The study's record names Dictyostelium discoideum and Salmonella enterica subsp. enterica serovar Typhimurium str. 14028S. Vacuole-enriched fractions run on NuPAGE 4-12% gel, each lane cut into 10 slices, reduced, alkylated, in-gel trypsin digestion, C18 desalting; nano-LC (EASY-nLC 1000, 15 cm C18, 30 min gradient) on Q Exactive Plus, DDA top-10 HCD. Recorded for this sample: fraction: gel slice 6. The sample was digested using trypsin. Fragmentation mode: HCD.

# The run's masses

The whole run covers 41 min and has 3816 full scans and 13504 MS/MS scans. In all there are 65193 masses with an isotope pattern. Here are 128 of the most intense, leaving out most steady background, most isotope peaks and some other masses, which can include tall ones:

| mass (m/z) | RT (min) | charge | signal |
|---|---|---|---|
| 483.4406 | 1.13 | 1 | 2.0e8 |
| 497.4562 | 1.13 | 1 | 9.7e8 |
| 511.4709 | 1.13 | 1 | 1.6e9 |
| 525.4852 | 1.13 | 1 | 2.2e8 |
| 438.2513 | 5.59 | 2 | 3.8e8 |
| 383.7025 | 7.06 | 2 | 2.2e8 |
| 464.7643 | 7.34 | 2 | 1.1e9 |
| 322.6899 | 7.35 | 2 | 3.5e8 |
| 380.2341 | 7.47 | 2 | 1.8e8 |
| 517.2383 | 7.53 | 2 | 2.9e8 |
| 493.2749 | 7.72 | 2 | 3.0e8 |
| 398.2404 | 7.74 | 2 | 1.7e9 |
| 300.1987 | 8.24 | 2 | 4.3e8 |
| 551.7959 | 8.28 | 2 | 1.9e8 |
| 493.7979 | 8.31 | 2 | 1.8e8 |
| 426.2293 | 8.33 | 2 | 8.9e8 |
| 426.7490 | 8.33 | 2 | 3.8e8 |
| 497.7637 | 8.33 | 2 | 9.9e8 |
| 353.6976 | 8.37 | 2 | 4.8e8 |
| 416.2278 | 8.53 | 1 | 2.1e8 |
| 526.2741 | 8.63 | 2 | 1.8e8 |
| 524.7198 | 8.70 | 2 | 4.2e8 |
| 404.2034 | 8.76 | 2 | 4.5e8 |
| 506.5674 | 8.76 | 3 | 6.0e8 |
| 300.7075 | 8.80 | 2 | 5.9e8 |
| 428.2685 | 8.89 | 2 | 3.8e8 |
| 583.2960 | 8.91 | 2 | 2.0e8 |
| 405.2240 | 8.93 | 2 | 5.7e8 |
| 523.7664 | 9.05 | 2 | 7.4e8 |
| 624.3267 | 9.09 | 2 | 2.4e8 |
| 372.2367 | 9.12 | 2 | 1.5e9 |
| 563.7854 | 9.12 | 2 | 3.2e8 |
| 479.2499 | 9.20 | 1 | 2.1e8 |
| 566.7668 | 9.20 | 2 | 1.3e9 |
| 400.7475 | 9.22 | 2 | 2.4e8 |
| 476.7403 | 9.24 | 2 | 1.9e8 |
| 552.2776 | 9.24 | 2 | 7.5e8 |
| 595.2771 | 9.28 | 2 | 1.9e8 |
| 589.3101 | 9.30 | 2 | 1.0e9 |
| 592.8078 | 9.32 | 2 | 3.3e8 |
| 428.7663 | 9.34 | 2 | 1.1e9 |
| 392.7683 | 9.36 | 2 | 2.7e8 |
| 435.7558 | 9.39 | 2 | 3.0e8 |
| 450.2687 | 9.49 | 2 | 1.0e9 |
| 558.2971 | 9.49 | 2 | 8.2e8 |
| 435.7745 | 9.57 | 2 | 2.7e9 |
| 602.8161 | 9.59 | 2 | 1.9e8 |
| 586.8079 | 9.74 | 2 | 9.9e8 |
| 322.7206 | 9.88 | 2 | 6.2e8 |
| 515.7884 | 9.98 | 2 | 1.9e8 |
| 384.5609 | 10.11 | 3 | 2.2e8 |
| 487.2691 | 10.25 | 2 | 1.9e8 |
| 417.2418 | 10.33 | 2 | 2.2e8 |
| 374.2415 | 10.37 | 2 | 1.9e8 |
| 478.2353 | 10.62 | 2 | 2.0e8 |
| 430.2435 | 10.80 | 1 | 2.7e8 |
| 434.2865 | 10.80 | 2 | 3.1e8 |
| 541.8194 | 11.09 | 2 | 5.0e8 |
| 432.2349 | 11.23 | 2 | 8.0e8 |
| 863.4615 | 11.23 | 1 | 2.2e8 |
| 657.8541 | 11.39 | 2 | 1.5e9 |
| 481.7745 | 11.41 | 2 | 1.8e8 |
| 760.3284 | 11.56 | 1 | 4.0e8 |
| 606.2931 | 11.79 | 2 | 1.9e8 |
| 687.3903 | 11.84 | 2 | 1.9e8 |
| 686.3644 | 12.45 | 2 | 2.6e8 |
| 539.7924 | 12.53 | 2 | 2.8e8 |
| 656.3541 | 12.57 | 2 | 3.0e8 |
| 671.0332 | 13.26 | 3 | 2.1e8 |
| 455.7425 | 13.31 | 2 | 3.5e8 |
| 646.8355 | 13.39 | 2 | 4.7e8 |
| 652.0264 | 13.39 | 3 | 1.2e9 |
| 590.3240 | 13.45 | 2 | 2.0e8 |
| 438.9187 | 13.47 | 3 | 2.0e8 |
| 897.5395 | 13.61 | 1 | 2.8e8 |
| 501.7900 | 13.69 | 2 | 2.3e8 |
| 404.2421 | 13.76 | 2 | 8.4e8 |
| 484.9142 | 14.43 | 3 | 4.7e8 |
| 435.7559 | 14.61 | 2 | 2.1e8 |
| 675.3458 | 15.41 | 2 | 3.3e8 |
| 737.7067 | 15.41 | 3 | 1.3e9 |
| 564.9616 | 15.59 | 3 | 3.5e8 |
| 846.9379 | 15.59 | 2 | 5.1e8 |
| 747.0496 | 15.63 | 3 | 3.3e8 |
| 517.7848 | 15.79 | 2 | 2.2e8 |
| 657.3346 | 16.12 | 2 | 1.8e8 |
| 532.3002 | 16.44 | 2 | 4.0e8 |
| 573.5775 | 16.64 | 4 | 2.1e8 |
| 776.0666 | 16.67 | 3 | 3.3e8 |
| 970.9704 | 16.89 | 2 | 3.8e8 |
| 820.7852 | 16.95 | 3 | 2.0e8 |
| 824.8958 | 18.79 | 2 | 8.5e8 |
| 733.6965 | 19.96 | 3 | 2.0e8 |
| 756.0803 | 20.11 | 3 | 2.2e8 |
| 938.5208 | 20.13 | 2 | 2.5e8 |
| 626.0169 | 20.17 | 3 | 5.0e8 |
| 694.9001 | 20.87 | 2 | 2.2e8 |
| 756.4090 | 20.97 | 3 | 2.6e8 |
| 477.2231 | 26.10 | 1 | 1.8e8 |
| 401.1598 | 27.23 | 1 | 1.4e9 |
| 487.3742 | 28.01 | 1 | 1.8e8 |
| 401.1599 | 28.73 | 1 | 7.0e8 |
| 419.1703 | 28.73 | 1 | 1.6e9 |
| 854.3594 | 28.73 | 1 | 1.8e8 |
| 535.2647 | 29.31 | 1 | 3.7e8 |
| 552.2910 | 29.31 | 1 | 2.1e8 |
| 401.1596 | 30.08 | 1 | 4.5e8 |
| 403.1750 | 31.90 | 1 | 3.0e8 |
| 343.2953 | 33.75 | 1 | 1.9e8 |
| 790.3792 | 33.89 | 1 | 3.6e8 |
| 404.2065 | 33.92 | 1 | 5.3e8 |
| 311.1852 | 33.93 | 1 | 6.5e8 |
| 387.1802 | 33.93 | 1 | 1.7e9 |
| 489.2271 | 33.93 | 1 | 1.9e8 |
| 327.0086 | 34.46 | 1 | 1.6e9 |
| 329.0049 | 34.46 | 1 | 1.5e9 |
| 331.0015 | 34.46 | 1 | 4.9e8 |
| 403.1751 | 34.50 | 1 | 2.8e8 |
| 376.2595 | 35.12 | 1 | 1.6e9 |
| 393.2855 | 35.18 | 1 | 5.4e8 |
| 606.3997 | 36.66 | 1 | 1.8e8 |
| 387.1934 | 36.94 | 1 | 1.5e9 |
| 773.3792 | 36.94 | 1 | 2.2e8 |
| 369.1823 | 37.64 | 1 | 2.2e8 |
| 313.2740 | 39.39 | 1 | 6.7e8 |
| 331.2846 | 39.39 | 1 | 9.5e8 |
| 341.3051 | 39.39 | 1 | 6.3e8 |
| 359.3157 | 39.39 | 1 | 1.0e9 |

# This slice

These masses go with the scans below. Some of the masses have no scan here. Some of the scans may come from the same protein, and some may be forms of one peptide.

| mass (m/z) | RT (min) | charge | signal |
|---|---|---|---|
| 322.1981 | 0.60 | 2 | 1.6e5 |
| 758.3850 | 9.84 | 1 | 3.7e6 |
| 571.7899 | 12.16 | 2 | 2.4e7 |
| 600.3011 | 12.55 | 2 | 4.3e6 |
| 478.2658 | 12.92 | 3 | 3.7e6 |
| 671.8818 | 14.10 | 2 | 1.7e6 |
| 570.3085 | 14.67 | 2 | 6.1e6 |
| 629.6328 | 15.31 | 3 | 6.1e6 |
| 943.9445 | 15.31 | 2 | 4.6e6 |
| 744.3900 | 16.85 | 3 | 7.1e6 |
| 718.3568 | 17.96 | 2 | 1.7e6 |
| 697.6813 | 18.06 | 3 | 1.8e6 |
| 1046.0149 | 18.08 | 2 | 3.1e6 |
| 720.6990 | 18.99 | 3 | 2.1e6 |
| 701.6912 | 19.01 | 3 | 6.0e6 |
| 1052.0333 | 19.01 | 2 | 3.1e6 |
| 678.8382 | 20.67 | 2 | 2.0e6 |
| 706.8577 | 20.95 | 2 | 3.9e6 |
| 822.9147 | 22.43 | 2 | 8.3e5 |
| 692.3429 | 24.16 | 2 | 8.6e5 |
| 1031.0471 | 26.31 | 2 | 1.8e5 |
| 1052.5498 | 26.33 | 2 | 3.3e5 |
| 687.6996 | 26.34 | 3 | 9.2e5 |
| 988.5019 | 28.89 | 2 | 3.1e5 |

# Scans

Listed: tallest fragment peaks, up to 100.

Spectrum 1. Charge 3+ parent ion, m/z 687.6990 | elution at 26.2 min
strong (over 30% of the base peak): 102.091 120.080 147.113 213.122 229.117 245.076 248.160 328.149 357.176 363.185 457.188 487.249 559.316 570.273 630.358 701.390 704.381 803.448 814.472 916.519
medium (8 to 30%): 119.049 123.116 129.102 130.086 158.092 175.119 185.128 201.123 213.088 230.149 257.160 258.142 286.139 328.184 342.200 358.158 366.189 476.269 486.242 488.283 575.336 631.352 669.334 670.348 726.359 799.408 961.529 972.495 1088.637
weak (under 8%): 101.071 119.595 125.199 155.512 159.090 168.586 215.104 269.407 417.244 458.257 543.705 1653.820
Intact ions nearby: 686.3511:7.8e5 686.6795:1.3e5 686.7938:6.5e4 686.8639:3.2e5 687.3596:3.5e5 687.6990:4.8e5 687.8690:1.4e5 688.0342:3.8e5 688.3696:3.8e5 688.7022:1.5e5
Proposed peptides: {"VEQLDTIATEFIAAAAE(+14.02)VR": 0.90}
Protein: Protein disulfide-isomerase 1 (pdi1, Q86IA3)
Fragment annotation: 175.119 y1, 417.244 y3, 488.283 y4, 559.316 y5, 630.358 y6, 701.390 y7, 814.472 y8, 961.529 y9, 229.117 b2, 357.176 b3, 799.408 b7, 158.092 y1-NH3, 257.160 y2-NH3, 342.200 y7-H2O²⁺, 972.495 y18-H2O²⁺, 201.123 a2, 286.139 int AAE(+14.02), 101.071 immonium Q, 120.080 immonium F

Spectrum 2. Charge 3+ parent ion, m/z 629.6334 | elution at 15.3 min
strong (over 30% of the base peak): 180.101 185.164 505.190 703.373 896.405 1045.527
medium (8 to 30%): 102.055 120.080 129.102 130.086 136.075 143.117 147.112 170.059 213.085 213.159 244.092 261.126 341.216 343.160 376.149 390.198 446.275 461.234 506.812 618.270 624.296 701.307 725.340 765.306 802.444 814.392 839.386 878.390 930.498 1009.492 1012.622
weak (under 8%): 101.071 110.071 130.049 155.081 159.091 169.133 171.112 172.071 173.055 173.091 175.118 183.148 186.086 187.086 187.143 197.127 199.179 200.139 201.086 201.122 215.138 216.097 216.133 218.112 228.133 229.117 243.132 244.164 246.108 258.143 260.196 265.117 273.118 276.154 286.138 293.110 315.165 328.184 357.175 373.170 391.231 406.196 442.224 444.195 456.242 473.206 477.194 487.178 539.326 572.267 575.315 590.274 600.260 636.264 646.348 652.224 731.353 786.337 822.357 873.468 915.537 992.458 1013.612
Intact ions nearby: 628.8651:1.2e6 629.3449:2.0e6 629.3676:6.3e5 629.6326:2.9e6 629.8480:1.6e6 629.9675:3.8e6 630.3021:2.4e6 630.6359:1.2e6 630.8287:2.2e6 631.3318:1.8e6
Proposed peptides: {"LM(+15.99)PDYEILGNTYANEK": 0.99}
Protein: Protein disulfide-isomerase 1 (pdi1, Q86IA3)
Fragment annotation: 147.112 y1, 276.154 y2, 390.198 y3, 461.234 y4, 624.296 y5, 725.340 y6, 839.386 y7, 896.405 y8, 1009.492 y9, 261.126 b2, 473.206 b4, 636.264 b5, 765.306 b6, 878.390 b7, 129.102 y1-H2O, 130.086 y1-NH3, 258.143 y2-H2O, 373.170 y3-NH3, 187.086 y3-NH3²⁺, 822.357 y7-NH3, 992.458 y9-NH3, 197.127 b2-CH4SO, 572.267 b5-CH4SO, 701.307 b6-CH4SO, 814.392 b7-CH4SO, 273.118 int GNT, 376.149 int PDY, 406.196 int YEI, 505.190 int PDYE, 618.270 int PDYEI, 731.353 int PDYEIL, 102.055 immonium E, 136.075 immonium Y

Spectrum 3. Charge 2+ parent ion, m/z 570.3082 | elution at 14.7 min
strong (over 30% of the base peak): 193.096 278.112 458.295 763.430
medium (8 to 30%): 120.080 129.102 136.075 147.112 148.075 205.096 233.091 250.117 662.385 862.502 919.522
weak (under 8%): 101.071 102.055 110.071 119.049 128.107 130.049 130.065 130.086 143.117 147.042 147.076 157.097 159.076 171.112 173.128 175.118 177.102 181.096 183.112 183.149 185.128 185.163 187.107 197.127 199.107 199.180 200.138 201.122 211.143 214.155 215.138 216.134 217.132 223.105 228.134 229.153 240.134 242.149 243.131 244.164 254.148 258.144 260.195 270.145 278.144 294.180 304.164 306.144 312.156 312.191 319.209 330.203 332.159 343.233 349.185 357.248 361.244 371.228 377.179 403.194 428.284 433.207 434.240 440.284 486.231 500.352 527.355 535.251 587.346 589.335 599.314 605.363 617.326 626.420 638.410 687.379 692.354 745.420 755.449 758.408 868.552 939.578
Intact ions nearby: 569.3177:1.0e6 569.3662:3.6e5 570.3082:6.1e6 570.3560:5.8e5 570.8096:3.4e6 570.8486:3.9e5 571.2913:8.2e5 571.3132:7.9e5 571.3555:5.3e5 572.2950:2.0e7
Proposed peptides: {"(+57.02)-YGVTGFPTLK": 0.85}
Protein: Protein disulfide-isomerase 1 (pdi1, Q86IA3)
Fragment annotation: 147.112 y1, 260.195 y2, 361.244 y3, 458.295 y4, 605.363 y5, 662.385 y6, 763.430 y7, 862.502 y8, 919.522 y9, 278.112 b2, 377.179 b3, 535.251 b5, 129.102 y1-H2O, 130.086 y1-NH3, 343.233 y3-H2O, 440.284 y4-H2O, 587.346 y5-H2O, 294.180 y5-H2O²⁺, 745.420 y7-H2O, 193.096 a1, 250.117 a2, 349.185 a3, 157.097 int GV, 159.076 int TG, 171.112 int PT-CO, 173.128 int VT-CO, 177.102 int GF-CO, 181.096 int PT-H2O, 183.112 int VT-H2O, 197.127 int TL-H2O, 199.107 int PT, 201.122 int VT, 205.096 int GF, 215.138 int TL, 240.134 int GVT-H2O, 258.144 int GVT, 306.144 int TGF, 312.191 int PTL, 403.194 int TGFP, 120.080 immonium F, 136.075 immonium Y

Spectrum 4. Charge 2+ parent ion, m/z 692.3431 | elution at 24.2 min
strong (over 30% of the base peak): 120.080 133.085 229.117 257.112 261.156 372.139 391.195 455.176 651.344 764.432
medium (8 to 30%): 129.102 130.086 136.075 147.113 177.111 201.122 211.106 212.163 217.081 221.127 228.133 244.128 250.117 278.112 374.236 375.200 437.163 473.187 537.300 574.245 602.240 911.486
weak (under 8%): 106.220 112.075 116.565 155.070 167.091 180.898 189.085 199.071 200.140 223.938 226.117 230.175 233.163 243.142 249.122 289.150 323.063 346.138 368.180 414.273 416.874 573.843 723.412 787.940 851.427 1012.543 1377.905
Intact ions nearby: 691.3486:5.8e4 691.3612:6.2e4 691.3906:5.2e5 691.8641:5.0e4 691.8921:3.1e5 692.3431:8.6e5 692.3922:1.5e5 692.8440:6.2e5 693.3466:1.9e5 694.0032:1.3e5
Proposed peptides: {"(+27.99)-DLDTFINYINK": 0.90}
Protein: Protein disulfide-isomerase 1 (pdi1, Q86IA3)
Fragment annotation: 147.113 y1, 261.156 y2, 374.236 y3, 537.300 y4, 651.344 y5, 764.432 y6, 911.486 y7, 1012.543 y8, 257.112 b2, 372.139 b3, 473.187 b4, 129.102 y1-H2O, 130.086 y1-NH3, 244.128 y2-NH3, 455.176 b4-H2O, 602.240 b5-H2O, 229.117 a2, 189.085 int DT-CO, 199.071 int DT-H2O, 200.140 int IN-CO, 217.081 int DT, 221.127 int TF-CO, 228.133 int IN, 249.122 int TF, 250.117 int NY-CO, 278.112 int NY, 375.200 int FIN, 391.195 int INY, 120.080 immonium F, 136.075 immonium Y

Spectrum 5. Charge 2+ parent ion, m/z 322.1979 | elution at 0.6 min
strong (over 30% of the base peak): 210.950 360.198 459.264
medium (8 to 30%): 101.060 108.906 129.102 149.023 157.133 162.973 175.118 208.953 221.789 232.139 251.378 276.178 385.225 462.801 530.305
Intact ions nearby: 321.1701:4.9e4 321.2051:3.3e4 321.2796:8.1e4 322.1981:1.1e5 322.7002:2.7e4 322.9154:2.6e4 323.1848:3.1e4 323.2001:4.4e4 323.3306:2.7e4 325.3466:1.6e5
Proposed peptides: {"LAVGAGR": 0.95}
Protein: Protein disulfide-isomerase 1 (pdi1, Q86IA3)
Fragment annotation: 175.118 y1, 232.139 y2, 360.198 y4, 459.264 y5, 530.305 y6, 157.133 a2

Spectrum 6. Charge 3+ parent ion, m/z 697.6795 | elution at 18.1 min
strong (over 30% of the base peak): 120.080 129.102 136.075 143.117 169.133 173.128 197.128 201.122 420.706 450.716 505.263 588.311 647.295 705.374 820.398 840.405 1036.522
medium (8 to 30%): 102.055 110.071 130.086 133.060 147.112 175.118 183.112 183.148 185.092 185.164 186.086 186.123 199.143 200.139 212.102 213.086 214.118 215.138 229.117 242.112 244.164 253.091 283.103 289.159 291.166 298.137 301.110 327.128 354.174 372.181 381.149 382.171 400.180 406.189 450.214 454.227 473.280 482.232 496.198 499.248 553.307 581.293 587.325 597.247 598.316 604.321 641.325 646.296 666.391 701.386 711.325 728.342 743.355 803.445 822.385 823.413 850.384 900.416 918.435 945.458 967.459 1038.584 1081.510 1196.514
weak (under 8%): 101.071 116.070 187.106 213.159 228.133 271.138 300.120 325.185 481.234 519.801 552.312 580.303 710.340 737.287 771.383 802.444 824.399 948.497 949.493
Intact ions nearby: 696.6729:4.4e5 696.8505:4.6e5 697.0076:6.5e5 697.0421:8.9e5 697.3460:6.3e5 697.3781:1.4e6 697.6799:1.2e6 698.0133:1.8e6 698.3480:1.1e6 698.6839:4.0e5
Proposed peptides: {"EGNVVVLSPDNFDTVVDGSK": 0.99}
Protein: Protein disulfide-isomerase 1 (pdi1, Q86IA3)
Fragment annotation: 147.112 y1, 291.166 y3, 406.189 y4, 505.263 y5, 604.321 y6, 705.374 y7, 820.398 y8, 967.459 y9, 1081.510 y10, 647.295 y12²⁺, 301.110 b3, 400.180 b4, 499.248 b5, 598.316 b6, 129.102 y1-H2O, 130.086 y1-NH3, 283.103 b3-H2O, 382.171 b4-H2O, 481.234 b5-H2O, 580.303 b6-H2O, 581.293 b6-NH3, 102.055 a1, 271.138 int GNV, 327.128 int PDN, 120.080 immonium F

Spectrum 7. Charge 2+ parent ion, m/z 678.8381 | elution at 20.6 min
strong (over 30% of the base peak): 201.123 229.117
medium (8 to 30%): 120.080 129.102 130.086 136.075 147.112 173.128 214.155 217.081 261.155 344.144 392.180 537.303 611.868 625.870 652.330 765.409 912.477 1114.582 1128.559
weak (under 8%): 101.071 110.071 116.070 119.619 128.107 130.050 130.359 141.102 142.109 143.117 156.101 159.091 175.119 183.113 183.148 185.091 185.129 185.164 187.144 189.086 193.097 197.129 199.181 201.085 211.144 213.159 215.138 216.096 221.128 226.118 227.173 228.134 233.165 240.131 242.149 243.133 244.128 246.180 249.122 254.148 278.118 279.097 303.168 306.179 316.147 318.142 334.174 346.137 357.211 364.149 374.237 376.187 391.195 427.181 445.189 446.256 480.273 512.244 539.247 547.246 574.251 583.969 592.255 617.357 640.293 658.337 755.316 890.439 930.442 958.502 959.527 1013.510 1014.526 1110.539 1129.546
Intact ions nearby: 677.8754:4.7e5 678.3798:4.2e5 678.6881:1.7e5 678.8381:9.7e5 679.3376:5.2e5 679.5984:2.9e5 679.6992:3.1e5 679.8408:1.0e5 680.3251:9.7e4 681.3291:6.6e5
Against scan 4, this peptide measures about 27.01 Da lighter. Recurring here: scan 4's y1, y2, y3 and y4.
Proposed peptides: {"DLDTFIN(+0.98)YINK": 0.99}
Protein: Protein disulfide-isomerase 1 (pdi1, Q86IA3)
Fragment annotation: 147.112 y1, 261.155 y2, 374.237 y3, 537.303 y4, 652.330 y5, 765.409 y6, 912.477 y7, 1128.559 y9, 229.117 b2, 344.144 b3, 445.189 b4, 592.255 b5, 129.102 y1-H2O, 130.086 y1-NH3, 244.128 y2-NH3, 357.211 y3-NH3, 1110.539 y9-H2O, 427.181 b4-H2O, 574.251 b5-H2O, 201.123 a2, 316.147 a3, 189.086 int DT-CO, 217.081 int DT, 221.128 int TF-CO, 228.134 int IN, 249.122 int TF, 279.097 int N(+0.98)Y, 346.137 int DTF-H2O, 364.149 int DTF, 376.187 int FIN(+0.98), 391.195 int YIN, 392.180 int IN(+0.98)Y, 539.247 int FIN(+0.98)Y, 120.080 immonium F, 136.075 immonium Y

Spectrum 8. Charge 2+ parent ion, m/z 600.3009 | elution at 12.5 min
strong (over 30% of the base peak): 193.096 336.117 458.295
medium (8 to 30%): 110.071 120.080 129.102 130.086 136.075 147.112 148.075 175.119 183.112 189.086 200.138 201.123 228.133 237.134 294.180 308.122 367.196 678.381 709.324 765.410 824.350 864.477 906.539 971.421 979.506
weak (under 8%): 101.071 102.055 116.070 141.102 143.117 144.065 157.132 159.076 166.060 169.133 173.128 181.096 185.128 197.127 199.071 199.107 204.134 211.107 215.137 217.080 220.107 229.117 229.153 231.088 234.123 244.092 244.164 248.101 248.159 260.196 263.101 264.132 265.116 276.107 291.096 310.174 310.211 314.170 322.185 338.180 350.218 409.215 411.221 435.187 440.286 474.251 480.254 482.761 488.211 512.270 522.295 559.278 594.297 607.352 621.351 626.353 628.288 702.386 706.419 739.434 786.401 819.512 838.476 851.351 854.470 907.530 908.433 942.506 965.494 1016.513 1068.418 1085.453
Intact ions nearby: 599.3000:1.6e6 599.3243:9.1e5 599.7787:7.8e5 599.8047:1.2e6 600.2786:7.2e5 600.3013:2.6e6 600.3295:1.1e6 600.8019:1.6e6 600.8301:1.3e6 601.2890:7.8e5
Proposed peptides: {"(+57.02)-YDVSGYPTLK": 0.80}
Protein: Protein disulfide-isomerase 1 (pdi1, Q86IA3), if the peptide is right
Fragment annotation: 147.112 y1, 260.196 y2, 458.295 y4, 678.381 y6, 765.410 y7, 864.477 y8, 979.506 y9, 336.117 b2, 435.187 b3, 129.102 y1-H2O, 130.086 y1-NH3, 440.286 y4-H2O, 193.096 a1, 308.122 a2, 136.075 immonium Y

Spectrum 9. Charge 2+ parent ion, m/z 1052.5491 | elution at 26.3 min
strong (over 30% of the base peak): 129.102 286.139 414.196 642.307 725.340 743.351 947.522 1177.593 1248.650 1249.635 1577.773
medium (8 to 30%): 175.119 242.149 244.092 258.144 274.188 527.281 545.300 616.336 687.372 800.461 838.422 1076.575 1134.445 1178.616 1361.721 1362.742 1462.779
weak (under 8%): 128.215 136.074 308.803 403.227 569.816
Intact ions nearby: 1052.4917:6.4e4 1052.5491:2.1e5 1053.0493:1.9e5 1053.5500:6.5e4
Proposed peptides: {"(+57.02)-VEQLDTIATEFIAAAAEVR": 0.70}
Protein: Protein disulfide-isomerase 1 (pdi1, Q86IA3), if the peptide is right
Fragment annotation: 175.119 y1, 274.188 y2, 403.227 y3, 545.300 y5, 616.336 y6, 687.372 y7, 800.461 y8, 947.522 y9, 1076.575 y10, 1177.593 y11, 1248.650 y12, 1361.721 y13, 1462.779 y14, 286.139 b2, 414.196 b3, 527.281 b4, 642.307 b5, 743.351 b6, 725.340 b6-H2O, 838.422 b7-H2O, 129.102 a1, 258.144 a2, 242.149 int QL

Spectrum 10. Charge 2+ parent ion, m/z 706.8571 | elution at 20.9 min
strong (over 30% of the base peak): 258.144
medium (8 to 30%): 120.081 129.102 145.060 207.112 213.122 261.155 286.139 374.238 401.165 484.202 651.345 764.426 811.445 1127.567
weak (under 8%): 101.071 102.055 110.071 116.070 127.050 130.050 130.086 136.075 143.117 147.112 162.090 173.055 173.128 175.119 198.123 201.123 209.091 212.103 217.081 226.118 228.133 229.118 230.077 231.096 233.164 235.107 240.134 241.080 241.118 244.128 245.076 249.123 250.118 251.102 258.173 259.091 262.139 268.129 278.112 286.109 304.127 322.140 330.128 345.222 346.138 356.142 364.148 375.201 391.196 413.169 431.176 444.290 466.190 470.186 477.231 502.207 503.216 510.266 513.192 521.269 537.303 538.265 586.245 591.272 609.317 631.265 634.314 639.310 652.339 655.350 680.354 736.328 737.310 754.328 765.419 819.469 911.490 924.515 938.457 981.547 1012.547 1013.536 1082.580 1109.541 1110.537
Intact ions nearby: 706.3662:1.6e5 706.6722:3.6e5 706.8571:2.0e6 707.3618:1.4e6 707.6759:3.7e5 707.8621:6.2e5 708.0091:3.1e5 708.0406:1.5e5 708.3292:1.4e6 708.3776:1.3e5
Proposed peptides: {"(+57.02)-DLDTFINYINK": 0.45, "D(+57.02)LDTFINYINK": 0.45}
Localization is not certain.
Protein: Protein disulfide-isomerase 1 (pdi1, Q86IA3)
Fragment annotation (top candidate): 147.112 y1, 261.155 y2, 374.238 y3, 537.303 y4, 651.345 y5, 764.426 y6, 911.490 y7, 1012.547 y8, 1127.567 y9, 173.055 b1, 286.139 b2, 401.165 b3, 502.207 b4, 129.102 y1-H2O, 130.086 y1-NH3, 244.128 y2-NH3, 634.314 y5-NH3, 1110.537 y9-NH3, 268.129 b2-H2O, 484.202 b4-H2O, 631.265 b5-H2O, 145.060 a1, 258.144 a2, 201.123 int LD-CO, 217.081 int DT, 228.133 int IN, 229.118 int LD, 249.123 int TF, 250.118 int NY-CO, 278.112 int NY, 346.138 int DTF-H2O, 364.148 int DTF, 375.201 int FIN, 391.196 int INY, 477.231 int LDTF, 538.265 int FINY, 120.081 immonium F, 136.075 immonium Y

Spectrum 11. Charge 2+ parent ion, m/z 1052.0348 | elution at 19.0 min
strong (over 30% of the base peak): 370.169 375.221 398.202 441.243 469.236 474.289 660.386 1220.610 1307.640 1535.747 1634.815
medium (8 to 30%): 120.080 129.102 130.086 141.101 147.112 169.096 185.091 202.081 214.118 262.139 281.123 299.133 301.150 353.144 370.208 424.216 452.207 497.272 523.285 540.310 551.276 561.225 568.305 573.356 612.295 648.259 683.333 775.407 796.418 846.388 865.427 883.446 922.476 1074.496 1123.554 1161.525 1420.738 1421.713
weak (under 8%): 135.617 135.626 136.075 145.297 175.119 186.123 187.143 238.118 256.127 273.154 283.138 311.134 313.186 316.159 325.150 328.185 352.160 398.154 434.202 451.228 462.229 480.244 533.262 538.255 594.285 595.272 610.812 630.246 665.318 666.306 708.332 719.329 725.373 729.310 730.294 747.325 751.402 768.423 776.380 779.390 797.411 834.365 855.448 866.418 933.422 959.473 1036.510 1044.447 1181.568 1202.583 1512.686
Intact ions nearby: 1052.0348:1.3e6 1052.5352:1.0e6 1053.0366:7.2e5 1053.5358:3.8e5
Proposed peptides: {"APSNVVDLSPSNFDSVVLDK": 0.99}
Protein: Protein disulfide-isomerase 1 (pdi1, Q86IA3)
Fragment annotation: 147.112 y1, 262.139 y2, 375.221 y3, 474.289 y4, 573.356 y5, 660.386 y6, 775.407 y7, 922.476 y8, 1123.554 y10, 1220.610 y11, 610.812 y11²⁺, 1307.640 y12, 1420.738 y13, 1535.747 y14, 1634.815 y15, 169.096 b2, 256.127 b3, 370.169 b4, 469.236 b5, 568.305 b6, 683.333 b7, 796.418 b8, 883.446 b9, 1181.568 b12, 129.102 y1-H2O, 130.086 y1-NH3, 1202.583 y11-H2O, 959.473 y18-NH3²⁺, 238.118 b3-H2O, 352.160 b4-H2O, 353.144 b4-NH3, 451.228 b5-H2O, 452.207 b5-NH3, 551.276 b6-NH3, 665.318 b7-H2O, 666.306 b7-NH3, 779.390 b8-NH3, 865.427 b9-H2O, 866.418 b9-NH3, 1512.686 b15-H2O, 141.101 a2, 441.243 a5, 540.310 a6, 768.423 a8, 855.448 a9, 185.091 int PS, 186.123 int NV-CO, 202.081 int SN, 214.118 int NV, 281.123 int PSN-H2O, 283.138 int SNV-H2O, 299.133 int PSN, 301.150 int SNV, 313.186 int NVV, 328.185 int VDL, 398.202 int PSNV, 497.272 int PSNVV, 561.225 int PSNFD, 612.295 int PSNVVD, 648.259 int PSNFDS, 120.080 immonium F

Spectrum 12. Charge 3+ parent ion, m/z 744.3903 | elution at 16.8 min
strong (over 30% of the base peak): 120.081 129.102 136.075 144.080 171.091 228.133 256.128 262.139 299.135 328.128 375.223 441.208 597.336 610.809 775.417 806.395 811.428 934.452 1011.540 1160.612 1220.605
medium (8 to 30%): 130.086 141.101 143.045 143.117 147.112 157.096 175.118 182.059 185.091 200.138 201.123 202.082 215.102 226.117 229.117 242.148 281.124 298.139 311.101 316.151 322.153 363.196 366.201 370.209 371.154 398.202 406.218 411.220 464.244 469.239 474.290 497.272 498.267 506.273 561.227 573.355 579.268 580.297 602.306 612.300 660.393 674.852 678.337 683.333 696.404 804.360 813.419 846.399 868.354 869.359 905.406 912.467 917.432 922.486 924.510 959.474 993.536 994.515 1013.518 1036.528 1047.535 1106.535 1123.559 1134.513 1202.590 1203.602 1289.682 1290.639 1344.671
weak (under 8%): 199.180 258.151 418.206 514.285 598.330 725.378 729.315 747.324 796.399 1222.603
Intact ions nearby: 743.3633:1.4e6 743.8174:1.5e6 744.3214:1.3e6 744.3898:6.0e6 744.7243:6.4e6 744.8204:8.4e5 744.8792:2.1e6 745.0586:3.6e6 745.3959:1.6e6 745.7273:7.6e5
Against scan 11, this peptide measures about 128.09 Da heavier. Shared peaks include scan 11's y4, y5, y6, y7, y8, y10, y11 and y11²⁺. Shifted by that mass: that scan's b4 to 498.267 (b5 here), b5 to 597.336 (b6 here), b6 to 696.404 (b7 here), b7 to 811.428 (b8 here), b8 to 924.510 (b9 here).
Proposed peptides: {"KAPSNVVDLSPSNFDSVVLDK": 0.99}
Protein: Protein disulfide-isomerase 1 (pdi1, Q86IA3)
Fragment annotation: 147.112 y1, 262.139 y2, 375.223 y3, 474.290 y4, 573.355 y5, 660.393 y6, 775.417 y7, 922.486 y8, 1036.528 y9, 1123.559 y10, 1220.605 y11, 610.809 y11²⁺, 200.138 b2, 498.267 b5, 597.336 b6, 696.404 b7, 811.428 b8, 406.218 b8²⁺, 924.510 b9, 1011.540 b10, 506.273 b10²⁺, 129.102 y1-H2O, 130.086 y1-NH3, 1106.535 y10-NH3, 1202.590 y11-H2O, 959.474 y18-NH3²⁺, 993.536 b10-H2O, 994.515 b10-NH3, 497.272 b10-H2O²⁺, 256.128 int APS, 281.124 int PSN-H2O, 298.139 int DLS-H2O, 299.135 int PSN, 316.151 int DLS, 398.202 int PSNV, 561.227 int PSNFD, 612.300 int PSNVVD, 120.081 immonium F, 1203.602 y11-H2O iso1

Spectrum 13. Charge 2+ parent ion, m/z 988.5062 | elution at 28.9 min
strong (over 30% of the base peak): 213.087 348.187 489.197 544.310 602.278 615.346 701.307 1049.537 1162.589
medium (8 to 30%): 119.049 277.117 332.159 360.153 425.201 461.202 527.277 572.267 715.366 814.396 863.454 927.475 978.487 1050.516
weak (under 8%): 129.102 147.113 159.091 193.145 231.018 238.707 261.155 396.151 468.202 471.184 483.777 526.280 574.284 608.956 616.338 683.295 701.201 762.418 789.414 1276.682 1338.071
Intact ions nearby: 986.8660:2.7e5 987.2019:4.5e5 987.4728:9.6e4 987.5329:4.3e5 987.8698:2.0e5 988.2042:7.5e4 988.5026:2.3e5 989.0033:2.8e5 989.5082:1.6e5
Proposed peptides: {"(+27.99)-LAPDFEILADTFAPVSNK": 0.85}
Protein: Protein disulfide-isomerase 1 (pdi1, Q86IA3)
Fragment annotation: 147.113 y1, 261.155 y2, 348.187 y3, 544.310 y5, 615.346 y6, 762.418 y7, 863.454 y8, 978.487 y9, 1049.537 y10, 1162.589 y11, 425.201 b4, 572.267 b5, 701.307 b6, 814.396 b7, 927.475 b8, 129.102 y1-H2O, 527.277 y5-NH3, 683.295 b6-H2O, 213.087 int PD, 277.117 int FE, 360.153 int PDF, 489.197 int PDFE, 602.278 int PDFEI, 715.366 int PDFEIL

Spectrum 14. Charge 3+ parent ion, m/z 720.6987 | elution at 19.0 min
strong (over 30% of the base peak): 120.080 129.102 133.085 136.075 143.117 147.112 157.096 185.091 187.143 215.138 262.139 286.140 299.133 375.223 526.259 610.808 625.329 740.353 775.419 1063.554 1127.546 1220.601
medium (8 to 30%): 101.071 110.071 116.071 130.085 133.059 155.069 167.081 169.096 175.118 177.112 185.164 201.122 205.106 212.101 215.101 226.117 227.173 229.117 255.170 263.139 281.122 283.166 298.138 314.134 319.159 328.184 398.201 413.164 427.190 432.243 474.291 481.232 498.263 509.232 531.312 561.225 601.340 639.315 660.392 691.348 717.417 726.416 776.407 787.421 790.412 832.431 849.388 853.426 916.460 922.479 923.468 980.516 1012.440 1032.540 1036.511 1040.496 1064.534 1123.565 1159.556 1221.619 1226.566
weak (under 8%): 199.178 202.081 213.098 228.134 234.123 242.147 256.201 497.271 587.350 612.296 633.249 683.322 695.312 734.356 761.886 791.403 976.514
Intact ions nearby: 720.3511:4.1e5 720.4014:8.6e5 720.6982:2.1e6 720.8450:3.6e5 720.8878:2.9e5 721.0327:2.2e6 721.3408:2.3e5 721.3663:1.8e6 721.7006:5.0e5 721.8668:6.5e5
Against scan 11, this peptide measures about 57.02 Da heavier. Shared peaks include scan 11's y3, y4, y6, y7, y8, y10, y11 and y11²⁺. Moved by the same mass: scan 11's b2 to 226.117, b4 to 427.190, b5 to 526.259, b6 to 625.329, b7 to 740.353.
Proposed peptides: {"(+57.02)-APSNVVDLSPSNFDSVVLDK": 0.65}
Protein: Protein disulfide-isomerase 1 (pdi1, Q86IA3), if the peptide is right
Fragment annotation: 147.112 y1, 262.139 y2, 375.223 y3, 474.291 y4, 660.392 y6, 775.419 y7, 922.479 y8, 1036.511 y9, 1123.565 y10, 1220.601 y11, 610.808 y11²⁺, 226.117 b2, 427.190 b4, 526.259 b5, 625.329 b6, 740.353 b7, 853.426 b8, 129.102 y1-H2O, 130.085 y1-NH3, 509.232 b5-NH3, 101.071 a1, 498.263 a5, 281.122 int PSN-H2O, 299.133 int PSN, 328.184 int VDL, 398.201 int PSNV, 497.271 int PSNVV, 561.225 int PSNFD, 612.296 int PSNVVD, 120.080 immonium F

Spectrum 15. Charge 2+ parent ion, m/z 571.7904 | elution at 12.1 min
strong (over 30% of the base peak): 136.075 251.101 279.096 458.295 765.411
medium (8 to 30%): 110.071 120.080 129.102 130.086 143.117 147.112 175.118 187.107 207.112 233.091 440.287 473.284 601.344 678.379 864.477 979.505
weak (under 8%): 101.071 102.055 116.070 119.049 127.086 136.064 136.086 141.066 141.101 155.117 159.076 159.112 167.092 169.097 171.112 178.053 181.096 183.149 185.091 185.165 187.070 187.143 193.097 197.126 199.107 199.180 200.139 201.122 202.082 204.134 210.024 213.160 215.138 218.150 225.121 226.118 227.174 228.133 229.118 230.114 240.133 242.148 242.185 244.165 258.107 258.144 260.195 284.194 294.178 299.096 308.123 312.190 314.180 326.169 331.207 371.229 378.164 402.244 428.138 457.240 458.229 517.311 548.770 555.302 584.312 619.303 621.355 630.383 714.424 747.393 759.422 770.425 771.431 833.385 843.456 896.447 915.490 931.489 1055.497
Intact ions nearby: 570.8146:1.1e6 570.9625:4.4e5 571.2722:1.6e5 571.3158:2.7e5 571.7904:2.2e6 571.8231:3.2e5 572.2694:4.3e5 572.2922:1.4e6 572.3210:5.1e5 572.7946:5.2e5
Proposed peptides: {"YDVSGYPTLK": 0.99}
Protein: Protein disulfide-isomerase 1 (pdi1, Q86IA3)
Fragment annotation: 147.112 y1, 260.195 y2, 458.295 y4, 621.355 y5, 678.379 y6, 765.411 y7, 864.477 y8, 979.505 y9, 279.096 b2, 378.164 b3, 129.102 y1-H2O, 130.086 y1-NH3, 242.185 y2-H2O, 440.287 y4-H2O, 747.393 y7-H2O, 251.101 a2, 159.112 int VS-CO, 169.097 int VS-H2O, 171.112 int PT-CO, 181.096 int PT-H2O, 187.107 int VS, 187.143 int TL-CO, 197.126 int TL-H2O, 199.107 int PT, 215.138 int TL, 294.178 int PTL-H2O, 308.123 int SGY, 312.190 int PTL, 136.075 immonium Y

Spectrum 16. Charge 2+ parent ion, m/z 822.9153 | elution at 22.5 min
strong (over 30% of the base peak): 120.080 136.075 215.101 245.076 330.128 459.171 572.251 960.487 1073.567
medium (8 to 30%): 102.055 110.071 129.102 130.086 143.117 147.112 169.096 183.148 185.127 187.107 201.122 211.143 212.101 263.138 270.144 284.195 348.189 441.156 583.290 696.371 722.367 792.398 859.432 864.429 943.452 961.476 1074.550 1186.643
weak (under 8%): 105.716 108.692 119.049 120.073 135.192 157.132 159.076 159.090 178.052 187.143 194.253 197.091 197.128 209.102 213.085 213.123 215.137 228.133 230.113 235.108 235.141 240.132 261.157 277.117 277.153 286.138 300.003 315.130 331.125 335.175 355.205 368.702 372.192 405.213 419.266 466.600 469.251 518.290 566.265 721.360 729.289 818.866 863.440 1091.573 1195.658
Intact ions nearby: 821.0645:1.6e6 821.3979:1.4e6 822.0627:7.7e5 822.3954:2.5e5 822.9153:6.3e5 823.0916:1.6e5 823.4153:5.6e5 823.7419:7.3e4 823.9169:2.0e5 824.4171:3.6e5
Proposed peptides: {"(+27.99)-SVDELLTYINNHAK": 0.85}
Protein: Protein disulfide-isomerase 1 (pdi1, Q86IA3)
Fragment annotation: 147.112 y1, 355.205 y3, 469.251 y4, 583.290 y5, 696.371 y6, 859.432 y7, 960.487 y8, 1073.567 y9, 1186.643 y10, 215.101 b2, 330.128 b3, 459.171 b4, 572.251 b5, 129.102 y1-H2O, 130.086 y1-NH3, 201.122 y2-NH3, 566.265 y5-NH3, 943.452 y8-NH3, 197.091 b2-H2O, 441.156 b4-H2O, 187.107 a2, 187.143 int LT-CO, 197.128 int LT-H2O, 209.102 int HA, 215.137 int LT, 228.133 int IN, 245.076 int DE, 277.153 int YI, 102.055 immonium E, 110.071 immonium H, 136.075 immonium Y

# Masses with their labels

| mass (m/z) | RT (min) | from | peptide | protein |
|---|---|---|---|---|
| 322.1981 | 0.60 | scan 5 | LAVGAGR | pdi1 |
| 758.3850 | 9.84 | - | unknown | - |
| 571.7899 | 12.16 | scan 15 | YDVSGYPTLK | pdi1 |
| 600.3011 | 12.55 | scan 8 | (+57.02)-YDVSGYPTLK (uncertain) | pdi1, if the peptide is right |
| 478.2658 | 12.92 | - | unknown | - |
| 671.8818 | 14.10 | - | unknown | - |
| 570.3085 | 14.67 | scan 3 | (+57.02)-YGVTGFPTLK | pdi1 |
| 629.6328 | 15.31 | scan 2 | LM(+15.99)PDYEILGNTYANEK | pdi1 |
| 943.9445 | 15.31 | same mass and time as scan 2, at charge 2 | LM(+15.99)PDYEILGNTYANEK | pdi1 |
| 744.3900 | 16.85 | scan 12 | KAPSNVVDLSPSNFDSVVLDK | pdi1 |
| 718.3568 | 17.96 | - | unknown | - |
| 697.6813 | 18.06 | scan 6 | EGNVVVLSPDNFDTVVDGSK | pdi1 |
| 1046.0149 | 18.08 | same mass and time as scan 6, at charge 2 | EGNVVVLSPDNFDTVVDGSK | pdi1 |
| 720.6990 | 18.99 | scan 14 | (+57.02)-APSNVVDLSPSNFDSVVLDK (uncertain) | pdi1, if the peptide is right |
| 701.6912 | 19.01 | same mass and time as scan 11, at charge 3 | APSNVVDLSPSNFDSVVLDK | pdi1 |
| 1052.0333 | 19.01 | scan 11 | APSNVVDLSPSNFDSVVLDK | pdi1 |
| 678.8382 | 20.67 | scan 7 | DLDTFIN(+0.98)YINK | pdi1 |
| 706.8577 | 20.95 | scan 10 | (+57.02)-DLDTFINYINK (site uncertain) | pdi1 |
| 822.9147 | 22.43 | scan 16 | (+27.99)-SVDELLTYINNHAK | pdi1 |
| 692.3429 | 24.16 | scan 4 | (+27.99)-DLDTFINYINK | pdi1 |
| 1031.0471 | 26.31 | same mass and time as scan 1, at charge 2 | VEQLDTIATEFIAAAAE(+14.02)VR | pdi1 |
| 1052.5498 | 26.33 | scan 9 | (+57.02)-VEQLDTIATEFIAAAAEVR (uncertain) | pdi1, if the peptide is right |
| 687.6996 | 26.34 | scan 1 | VEQLDTIATEFIAAAAE(+14.02)VR | pdi1 |
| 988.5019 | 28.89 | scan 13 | (+27.99)-LAPDFEILADTFAPVSNK | pdi1 |

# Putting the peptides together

- Scans 1, 2, 3, 4, 5, 6, 7, 10, 11, 12, 13, 15 and 16: 11 peptides of Protein disulfide-isomerase 1 (pdi1, Q86IA3). These scans cover residues 21-40, 57-74, 94-103, 119-132, 139-159, 178-193, 214-223, 240-250 and 262-287 of its 363 residues. Scans 8, 9 and 14 may belong here too.